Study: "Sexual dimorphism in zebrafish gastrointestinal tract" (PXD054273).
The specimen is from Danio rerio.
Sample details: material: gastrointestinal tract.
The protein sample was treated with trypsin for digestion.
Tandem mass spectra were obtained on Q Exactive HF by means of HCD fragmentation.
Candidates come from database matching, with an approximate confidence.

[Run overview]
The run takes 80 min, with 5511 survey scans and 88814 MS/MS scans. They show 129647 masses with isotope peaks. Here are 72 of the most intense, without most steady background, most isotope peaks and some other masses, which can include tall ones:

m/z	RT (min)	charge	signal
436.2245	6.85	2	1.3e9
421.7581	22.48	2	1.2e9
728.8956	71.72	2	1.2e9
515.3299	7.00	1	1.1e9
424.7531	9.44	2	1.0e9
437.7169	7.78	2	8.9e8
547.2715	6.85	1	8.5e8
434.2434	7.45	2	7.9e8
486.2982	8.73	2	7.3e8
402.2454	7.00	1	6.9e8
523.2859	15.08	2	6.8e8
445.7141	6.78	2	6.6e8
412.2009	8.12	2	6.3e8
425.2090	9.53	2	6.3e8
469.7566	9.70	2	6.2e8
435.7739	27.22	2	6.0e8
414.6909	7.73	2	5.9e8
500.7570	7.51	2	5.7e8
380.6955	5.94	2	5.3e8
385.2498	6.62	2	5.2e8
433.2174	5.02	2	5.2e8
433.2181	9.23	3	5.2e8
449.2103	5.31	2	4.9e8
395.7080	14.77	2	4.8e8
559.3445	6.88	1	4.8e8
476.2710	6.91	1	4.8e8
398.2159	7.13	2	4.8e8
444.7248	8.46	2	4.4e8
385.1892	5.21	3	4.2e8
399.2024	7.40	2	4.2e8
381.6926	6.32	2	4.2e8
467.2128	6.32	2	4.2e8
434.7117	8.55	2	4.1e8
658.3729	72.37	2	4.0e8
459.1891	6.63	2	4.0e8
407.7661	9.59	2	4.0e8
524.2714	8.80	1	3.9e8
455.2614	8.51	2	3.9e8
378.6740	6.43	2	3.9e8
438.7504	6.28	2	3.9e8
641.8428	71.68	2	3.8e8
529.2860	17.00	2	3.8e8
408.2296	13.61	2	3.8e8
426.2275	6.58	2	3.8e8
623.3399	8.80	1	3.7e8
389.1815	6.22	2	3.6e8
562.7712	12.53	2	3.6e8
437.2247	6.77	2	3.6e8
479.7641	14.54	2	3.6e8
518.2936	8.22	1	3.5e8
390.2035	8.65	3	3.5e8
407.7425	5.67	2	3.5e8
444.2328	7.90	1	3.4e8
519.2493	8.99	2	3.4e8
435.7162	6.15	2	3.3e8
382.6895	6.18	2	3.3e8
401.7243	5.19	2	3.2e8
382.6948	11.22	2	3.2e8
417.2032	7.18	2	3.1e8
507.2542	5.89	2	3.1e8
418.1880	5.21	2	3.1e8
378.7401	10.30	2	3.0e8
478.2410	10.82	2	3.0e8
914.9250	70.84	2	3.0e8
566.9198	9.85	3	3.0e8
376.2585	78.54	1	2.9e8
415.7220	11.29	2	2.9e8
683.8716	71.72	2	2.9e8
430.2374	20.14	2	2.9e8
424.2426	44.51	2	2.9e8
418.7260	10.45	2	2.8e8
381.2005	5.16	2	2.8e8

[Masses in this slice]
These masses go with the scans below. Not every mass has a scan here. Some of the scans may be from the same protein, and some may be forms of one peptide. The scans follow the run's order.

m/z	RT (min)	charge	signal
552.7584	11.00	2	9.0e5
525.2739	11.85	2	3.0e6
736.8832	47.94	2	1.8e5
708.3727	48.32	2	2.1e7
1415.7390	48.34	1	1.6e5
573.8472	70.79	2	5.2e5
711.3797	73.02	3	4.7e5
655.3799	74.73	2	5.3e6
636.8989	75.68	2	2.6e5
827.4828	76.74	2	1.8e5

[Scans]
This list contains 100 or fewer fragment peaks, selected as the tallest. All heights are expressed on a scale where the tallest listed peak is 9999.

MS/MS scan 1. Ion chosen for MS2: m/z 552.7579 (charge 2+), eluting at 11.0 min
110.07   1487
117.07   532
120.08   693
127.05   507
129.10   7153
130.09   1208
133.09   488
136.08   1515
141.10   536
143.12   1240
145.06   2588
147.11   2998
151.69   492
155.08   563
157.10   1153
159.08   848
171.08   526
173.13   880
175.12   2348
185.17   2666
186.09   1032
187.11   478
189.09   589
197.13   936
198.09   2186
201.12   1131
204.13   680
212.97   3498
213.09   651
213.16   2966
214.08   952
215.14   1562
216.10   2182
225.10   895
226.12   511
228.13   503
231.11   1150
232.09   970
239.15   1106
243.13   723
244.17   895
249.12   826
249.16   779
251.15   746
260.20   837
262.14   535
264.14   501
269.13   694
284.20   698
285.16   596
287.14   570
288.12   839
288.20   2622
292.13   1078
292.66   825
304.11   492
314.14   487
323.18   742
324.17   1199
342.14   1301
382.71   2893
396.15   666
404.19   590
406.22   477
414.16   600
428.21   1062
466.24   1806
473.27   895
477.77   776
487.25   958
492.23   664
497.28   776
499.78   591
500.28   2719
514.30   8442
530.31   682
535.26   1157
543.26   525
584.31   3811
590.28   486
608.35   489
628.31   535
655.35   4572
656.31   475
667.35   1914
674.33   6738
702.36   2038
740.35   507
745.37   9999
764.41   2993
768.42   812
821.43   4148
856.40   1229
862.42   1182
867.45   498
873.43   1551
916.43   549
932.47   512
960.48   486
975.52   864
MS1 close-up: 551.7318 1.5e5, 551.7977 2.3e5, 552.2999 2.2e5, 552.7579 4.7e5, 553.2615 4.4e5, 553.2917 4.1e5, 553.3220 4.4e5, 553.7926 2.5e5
Likeliest peptide: SGSQAC(cam)PELR, secure, 99%
Protein: Cytochrome P450 20A1 (cyp20a1, F1QHW0)
Explained peaks: a2 117.07, b2-H2O 127.05, b2 145.06, y1 175.12, b3-H2O 214.08, b3 232.09, internal-SQA-H2O 269.13, internal-SQA 287.14, y2 288.20, b4-H2O 342.14, b5-NH3 414.16, y7-H2O²⁺ 428.21, y4-NH3 497.28, y4 514.30, y5 674.33, y6 745.37, y7-NH3 856.40, y7 873.43

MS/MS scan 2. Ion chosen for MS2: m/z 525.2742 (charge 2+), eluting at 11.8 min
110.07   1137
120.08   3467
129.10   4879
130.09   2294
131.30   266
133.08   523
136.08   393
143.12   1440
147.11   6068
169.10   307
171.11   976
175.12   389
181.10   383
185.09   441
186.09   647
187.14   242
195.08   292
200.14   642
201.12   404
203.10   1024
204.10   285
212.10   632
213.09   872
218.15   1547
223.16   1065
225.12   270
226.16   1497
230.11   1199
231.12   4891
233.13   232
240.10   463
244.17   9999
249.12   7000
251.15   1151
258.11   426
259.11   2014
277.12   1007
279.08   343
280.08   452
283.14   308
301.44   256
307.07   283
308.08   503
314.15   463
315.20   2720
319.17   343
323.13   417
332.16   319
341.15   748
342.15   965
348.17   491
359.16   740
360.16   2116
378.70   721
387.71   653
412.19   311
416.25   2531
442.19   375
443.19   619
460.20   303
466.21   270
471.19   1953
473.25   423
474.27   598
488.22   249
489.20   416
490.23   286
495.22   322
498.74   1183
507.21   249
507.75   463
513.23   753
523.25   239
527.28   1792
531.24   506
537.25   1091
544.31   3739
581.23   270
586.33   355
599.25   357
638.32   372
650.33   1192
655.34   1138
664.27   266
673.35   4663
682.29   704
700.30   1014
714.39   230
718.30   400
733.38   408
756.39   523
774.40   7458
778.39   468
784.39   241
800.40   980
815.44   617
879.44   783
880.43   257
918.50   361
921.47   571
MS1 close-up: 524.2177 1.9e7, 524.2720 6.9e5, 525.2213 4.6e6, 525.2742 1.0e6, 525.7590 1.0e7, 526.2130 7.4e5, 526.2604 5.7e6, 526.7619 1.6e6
Likeliest peptide: AVTQLAM(ox)GSR, probable, 90%
Protein: Cytochrome P450 20A1 (cyp20a1, F1QHW0)
Explained peaks: a2 143.12, b2 171.11, y1 175.12, a3 244.17, y3 319.17, y4 466.21, y5-CH4SO 473.25, y5 537.25, y6-CH4SO 586.33, y6 650.33, y7-CH4SO 714.39, y7 778.39, y8-CH4SO 815.44, y8 879.44

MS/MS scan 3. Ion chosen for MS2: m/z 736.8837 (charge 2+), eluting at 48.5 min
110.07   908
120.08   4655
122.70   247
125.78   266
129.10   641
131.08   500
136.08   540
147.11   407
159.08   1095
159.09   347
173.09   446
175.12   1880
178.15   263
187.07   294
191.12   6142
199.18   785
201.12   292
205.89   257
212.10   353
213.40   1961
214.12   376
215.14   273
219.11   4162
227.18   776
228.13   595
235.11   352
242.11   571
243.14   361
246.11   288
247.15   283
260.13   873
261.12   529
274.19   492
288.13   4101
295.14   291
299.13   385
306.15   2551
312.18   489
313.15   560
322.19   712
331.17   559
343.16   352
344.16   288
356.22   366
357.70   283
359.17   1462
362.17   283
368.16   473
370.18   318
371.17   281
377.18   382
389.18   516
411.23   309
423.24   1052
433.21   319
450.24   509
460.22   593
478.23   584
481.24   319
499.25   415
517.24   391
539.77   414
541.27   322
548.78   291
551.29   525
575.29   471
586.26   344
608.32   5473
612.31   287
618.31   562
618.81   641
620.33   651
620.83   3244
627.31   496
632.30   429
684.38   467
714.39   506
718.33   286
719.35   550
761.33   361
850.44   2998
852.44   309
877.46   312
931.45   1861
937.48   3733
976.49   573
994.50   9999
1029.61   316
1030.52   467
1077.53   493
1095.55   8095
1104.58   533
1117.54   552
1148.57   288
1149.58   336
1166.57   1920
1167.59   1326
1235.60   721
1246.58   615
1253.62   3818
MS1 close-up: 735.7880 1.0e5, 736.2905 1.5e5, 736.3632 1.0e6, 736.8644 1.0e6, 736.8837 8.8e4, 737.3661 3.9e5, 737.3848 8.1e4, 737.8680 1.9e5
Likeliest peptide: ILESVGIEADD(cam)VR, outside chance, 15%; ILESVGIEAD(cam)DVR, outside chance, 15%; ILESVGIE(cam)ADDVR, outside chance, 5%
The site of the modification is ambiguous.
Protein: Large ribosomal subunit protein P2 (rplp2b, A7E2K4), if the peptide is right
Explained peaks, taking the likeliest candidate: y1 175.12, a2 199.18, b2 227.18, y2 274.19, b3 356.22, y5 632.30, y6 761.33, y8 931.45, y9 1030.52, y10 1117.54, y11 1246.58

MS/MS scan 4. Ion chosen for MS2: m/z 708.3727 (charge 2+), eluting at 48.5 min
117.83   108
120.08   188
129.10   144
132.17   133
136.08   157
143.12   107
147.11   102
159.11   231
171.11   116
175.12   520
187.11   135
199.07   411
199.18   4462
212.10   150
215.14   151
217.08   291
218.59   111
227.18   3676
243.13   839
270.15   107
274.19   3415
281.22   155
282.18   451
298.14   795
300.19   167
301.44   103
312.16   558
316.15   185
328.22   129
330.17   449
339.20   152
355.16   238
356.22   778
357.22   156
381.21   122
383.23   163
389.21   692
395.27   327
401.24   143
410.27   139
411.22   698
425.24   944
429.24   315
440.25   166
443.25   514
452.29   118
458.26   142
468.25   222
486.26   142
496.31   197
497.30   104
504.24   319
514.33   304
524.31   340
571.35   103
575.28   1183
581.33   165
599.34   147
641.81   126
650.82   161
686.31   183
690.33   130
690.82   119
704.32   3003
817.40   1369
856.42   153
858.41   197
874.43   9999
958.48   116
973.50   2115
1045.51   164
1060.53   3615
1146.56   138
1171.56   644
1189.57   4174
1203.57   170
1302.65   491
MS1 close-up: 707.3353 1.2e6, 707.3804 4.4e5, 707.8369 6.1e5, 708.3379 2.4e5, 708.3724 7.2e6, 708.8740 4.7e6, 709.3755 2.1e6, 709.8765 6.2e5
Likeliest peptide: ILESVGIEADDVR, secure, 99%
Protein: Large ribosomal subunit protein P2 (rplp2b, A7E2K4)
Explained peaks: internal-GI-CO 143.12, internal-SV-CO 159.11, internal-GI 171.11, y1 175.12, internal-SV 187.11, internal-ES-H2O 199.07, a2 199.18, internal-LE-CO 215.14, internal-ES 217.08, b2 227.18, internal-LE 243.13, y2 274.19, internal-ESV-H2O 298.14, internal-LES-H2O 312.16, internal-ESV 316.15, a3 328.22, internal-LES 330.17, b3 356.22, internal-SVGI 357.22, y3 389.21, b4-H2O 425.24, internal-LESV 429.24, b4 443.25, y4 504.24, b5-H2O 524.31, a6 571.35, y5 575.28, b6-H2O 581.33, b6 599.34, y6-H2O 686.31, y6 704.32, y7 817.40, y8-H2O 856.42, y8 874.43, y9 973.50, y10 1060.53, y11-H2O 1171.56, y11 1189.57, y12 1302.65

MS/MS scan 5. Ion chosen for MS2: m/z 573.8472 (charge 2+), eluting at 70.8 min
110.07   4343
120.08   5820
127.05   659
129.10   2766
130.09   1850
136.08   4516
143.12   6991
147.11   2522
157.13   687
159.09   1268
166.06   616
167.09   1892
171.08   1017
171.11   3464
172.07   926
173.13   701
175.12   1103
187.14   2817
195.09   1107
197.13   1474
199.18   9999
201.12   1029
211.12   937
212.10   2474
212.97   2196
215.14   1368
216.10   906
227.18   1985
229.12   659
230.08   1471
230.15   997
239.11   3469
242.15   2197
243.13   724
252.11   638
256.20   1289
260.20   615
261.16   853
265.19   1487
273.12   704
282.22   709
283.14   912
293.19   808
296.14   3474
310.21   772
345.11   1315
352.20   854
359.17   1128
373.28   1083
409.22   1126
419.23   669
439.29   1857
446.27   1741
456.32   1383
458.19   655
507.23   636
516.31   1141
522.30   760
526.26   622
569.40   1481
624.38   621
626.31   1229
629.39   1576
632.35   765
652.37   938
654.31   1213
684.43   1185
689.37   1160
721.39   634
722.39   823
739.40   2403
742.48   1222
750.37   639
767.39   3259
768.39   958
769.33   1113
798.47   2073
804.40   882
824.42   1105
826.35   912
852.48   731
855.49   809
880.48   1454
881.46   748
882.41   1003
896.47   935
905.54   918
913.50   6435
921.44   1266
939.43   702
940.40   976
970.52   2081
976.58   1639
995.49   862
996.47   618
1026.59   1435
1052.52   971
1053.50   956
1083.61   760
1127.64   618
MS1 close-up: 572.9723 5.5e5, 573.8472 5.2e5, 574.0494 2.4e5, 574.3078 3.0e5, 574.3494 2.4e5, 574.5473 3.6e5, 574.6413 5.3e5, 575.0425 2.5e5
Likeliest peptide: VAAYLLAALGGK, probable, 90%
Protein: Large ribosomal subunit protein P2 (rplp2b, A7E2K4)
Explained peaks: y1-H2O 129.10, y1-NH3 130.09, Imm-Y 136.08, a2 143.12, y1 147.11, b2 171.11, b3 242.15, y3 261.16, y6 516.31, y7 629.39, y8 742.48, y9 905.54, y10 976.58

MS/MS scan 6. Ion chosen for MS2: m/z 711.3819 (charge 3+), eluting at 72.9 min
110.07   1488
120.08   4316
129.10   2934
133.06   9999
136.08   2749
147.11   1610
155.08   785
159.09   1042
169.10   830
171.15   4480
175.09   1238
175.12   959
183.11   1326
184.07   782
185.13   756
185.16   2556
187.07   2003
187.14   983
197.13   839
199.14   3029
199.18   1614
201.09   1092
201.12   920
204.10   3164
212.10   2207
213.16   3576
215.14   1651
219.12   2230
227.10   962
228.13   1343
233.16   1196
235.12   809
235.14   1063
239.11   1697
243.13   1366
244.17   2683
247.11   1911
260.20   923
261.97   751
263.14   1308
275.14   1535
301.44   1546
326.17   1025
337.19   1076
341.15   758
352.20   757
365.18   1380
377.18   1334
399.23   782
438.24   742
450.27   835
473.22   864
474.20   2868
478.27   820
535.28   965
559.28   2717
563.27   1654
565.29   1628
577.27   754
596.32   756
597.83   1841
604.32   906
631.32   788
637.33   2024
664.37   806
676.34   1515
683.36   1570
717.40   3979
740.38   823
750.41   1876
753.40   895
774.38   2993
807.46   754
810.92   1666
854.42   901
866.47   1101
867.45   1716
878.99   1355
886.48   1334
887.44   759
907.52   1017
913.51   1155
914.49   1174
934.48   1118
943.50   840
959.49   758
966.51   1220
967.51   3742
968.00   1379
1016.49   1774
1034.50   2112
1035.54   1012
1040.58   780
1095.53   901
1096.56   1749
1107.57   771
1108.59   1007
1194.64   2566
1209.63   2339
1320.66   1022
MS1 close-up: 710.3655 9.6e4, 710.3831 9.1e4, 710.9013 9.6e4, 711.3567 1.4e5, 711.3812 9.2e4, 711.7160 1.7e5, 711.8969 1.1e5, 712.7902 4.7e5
Likeliest peptide: VVAELN(deam)GKNVEEVIAQGFSK, secure, 98%
Protein: Large ribosomal subunit protein P2 (rplp2b, A7E2K4)
Explained peaks: Imm-F 120.08, y1-H2O 129.10, y1 147.11, a2 171.15, b2 199.14, y5-NH3²⁺ 275.14, b4 399.23, y4 438.24, y6 637.33, y7 750.41, y14²⁺ 753.40, y15²⁺ 810.92, y16²⁺ 867.45, y18²⁺ 967.51, y10 1107.57, y12 1320.66

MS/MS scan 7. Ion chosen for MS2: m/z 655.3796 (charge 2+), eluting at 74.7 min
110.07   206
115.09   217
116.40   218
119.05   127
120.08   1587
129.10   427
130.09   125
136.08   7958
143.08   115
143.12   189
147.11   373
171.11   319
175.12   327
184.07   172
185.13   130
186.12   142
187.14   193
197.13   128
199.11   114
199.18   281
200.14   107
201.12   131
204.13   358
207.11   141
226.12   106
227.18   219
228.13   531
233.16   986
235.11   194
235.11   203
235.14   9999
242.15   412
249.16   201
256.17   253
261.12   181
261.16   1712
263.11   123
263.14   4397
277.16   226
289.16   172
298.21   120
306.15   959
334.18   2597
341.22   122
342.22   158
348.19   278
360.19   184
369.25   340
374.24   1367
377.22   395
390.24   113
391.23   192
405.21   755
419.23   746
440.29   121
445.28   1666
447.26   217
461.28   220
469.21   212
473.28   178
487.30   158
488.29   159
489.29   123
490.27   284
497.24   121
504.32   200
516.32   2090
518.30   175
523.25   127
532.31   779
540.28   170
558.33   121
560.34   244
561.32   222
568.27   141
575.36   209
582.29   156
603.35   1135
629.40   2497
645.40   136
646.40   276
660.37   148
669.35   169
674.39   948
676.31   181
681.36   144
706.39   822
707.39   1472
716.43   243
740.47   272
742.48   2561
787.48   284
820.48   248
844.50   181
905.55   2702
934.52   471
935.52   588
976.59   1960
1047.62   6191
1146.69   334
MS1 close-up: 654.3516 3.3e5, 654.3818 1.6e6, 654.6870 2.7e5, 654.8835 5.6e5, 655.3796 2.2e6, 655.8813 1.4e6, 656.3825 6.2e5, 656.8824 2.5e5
Compared with scan 5, the neutral mass is about 163.06 Da heavier. The peaks in common include scan 5's y1, y3, y6, y7, y8, y9 and y10. Moved by the same mass: that scan's b2 to 334.18 (b3 here), b3 to 405.21 (b4 here).
Likeliest peptide: YVAAYLLAALGGK, secure, 99%
Protein: Large ribosomal subunit protein P2 (rplp2b, A7E2K4)
Explained peaks: internal-AA-CO 115.09, y1-H2O 129.10, y1-NH3 130.09, Imm-Y 136.08, internal-AA 143.08, internal-VA-CO 143.12, y1 147.11, internal-VA 171.11, internal-LA 185.13, y2-H2O 186.12, internal-LL-CO 199.18, y2 204.13, internal-LL 227.18, internal-LGG 228.13, a2 235.14, internal-VAA 242.15, internal-YL-CO 249.16, internal-LAA 256.17, y3 261.16, b2 263.14, internal-YL 277.16, internal-LLA 298.21, internal-AAY 306.15, b3 334.18, internal-AYL 348.19, internal-LLAA 369.25, y4 374.24, a4 377.22, internal-YLL 390.24, b4 405.21, internal-AAYL 419.23, y5 445.28, internal-AYLL 461.28, y6 516.32, a5 540.28, b5 568.27, y7 629.40, b6 681.36, y8 742.48, y9 905.55, y10 976.59, y11 1047.62, y12 1146.69

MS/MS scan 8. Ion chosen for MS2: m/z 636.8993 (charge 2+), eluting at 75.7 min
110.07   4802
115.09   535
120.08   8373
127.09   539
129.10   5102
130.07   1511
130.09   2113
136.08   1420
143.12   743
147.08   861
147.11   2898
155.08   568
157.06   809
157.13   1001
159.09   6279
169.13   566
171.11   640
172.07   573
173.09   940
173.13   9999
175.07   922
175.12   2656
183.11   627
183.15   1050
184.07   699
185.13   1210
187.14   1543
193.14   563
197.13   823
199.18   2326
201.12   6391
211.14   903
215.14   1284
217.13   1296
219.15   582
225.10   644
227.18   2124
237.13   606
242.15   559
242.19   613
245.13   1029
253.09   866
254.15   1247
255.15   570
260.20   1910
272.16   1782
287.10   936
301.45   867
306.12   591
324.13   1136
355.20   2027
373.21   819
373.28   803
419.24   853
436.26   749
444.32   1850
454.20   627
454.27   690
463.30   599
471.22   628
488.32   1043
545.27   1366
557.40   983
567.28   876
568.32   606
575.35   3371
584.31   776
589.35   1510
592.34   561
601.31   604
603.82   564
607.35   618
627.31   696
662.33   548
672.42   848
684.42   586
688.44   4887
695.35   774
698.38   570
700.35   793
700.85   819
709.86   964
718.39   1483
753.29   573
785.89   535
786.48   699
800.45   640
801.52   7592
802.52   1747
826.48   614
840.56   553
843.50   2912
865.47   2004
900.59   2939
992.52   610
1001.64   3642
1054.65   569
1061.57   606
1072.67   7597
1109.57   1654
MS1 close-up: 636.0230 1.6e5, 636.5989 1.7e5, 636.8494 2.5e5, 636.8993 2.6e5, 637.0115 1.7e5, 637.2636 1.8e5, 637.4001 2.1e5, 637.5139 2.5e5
Likeliest peptide: TVATVLLSTLVR, secure, 99%
Protein: Cytochrome P450 20A1 (cyp20a1, F1QHW0)
Explained peaks: a2 173.13, y1 175.12, b2-H2O 183.11, b2 201.12, b3-H2O 254.15, b3 272.16, b4-H2O 355.20, b4 373.21, b5-H2O 454.27, y4 488.32, y5 575.35, y6 688.44, y7 801.52, y8 900.59, y9 1001.64, y10 1072.67

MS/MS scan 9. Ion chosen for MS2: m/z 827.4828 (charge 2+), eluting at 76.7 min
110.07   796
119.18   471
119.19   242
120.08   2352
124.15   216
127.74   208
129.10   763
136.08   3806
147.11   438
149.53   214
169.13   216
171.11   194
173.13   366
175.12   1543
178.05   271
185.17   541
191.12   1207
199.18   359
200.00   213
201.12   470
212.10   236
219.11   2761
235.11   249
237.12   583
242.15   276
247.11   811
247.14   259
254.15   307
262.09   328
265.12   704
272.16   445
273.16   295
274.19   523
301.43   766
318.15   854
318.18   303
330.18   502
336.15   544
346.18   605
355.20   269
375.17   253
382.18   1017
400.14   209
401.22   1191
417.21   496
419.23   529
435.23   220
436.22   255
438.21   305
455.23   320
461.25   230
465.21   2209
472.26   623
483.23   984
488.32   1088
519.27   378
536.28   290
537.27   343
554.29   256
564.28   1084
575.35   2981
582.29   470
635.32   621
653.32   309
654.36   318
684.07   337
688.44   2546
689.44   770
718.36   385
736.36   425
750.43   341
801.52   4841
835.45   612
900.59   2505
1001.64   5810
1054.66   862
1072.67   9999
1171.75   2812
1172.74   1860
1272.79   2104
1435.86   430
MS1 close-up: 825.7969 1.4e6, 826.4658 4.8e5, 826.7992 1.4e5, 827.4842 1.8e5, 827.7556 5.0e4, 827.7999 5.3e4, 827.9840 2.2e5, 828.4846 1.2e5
Against scan 8, this peptide measures about 381.17 Da heavier. The peaks in common include scan 8's y1, y4, y5, y6, y7, y8, y9 and y10. Shifted by that mass: that scan's b2 to 582.29 (b5 here), b3 to 653.32 (b6 here).
Likeliest peptide: FAYTVATVLLSTLVR, secure, 99%
Protein: Cytochrome P450 20A1 (cyp20a1, F1QHW0)
Explained peaks: Imm-F 120.08, Imm-Y 136.08, internal-VA 171.11, internal-TV-CO 173.13, y1 175.12, a2 191.12, internal-TV 201.12, b2 219.11, internal-AY 235.11, internal-YT-CO 237.12, internal-YT-H2O 247.11, internal-TVA-H2O 254.15, internal-YT 265.12, internal-TVA 272.16, y2 274.19, b3 382.18, a4 455.23, b4-H2O 465.21, b4 483.23, y4 488.32, b5-H2O 564.28, y5 575.35, b5 582.29, b6-H2O 635.32, b6 653.32, y6 688.44, b7-H2O 736.36, y7 801.52, y8 900.59, y9 1001.64, y10-H2O 1054.66, y10 1072.67, y11 1171.75, y12 1272.79, y13 1435.86

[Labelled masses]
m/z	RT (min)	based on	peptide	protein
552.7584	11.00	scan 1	SGSQAC(cam)PELR	cyp20a1
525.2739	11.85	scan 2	AVTQLAM(ox)GSR	cyp20a1
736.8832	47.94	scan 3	ILESVGIEADD(cam)VR (only a guess)	rplp2b, if the peptide is right
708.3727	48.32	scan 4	ILESVGIEADDVR	rplp2b
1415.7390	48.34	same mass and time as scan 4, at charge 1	ILESVGIEADDVR	rplp2b
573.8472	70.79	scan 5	VAAYLLAALGGK	rplp2b
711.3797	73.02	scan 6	VVAELN(deam)GKNVEEVIAQGFSK	rplp2b
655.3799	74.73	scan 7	YVAAYLLAALGGK	rplp2b
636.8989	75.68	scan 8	TVATVLLSTLVR	cyp20a1
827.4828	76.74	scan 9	FAYTVATVLLSTLVR	cyp20a1

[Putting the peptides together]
- Scans 1, 2, 8 and 9: 4 peptides of Cytochrome P450 20A1 (cyp20a1, F1QHW0). These scans cover residues 176-185 and 405-429 of its 463 residues.
- Scans 4, 5, 6 and 7: 4 peptides of Large ribosomal subunit protein P2 (rplp2b, A7E2K4). These scans cover residues 3-15, 26-38 and 42-61 of its 114 residues. Scan 3 may belong here too.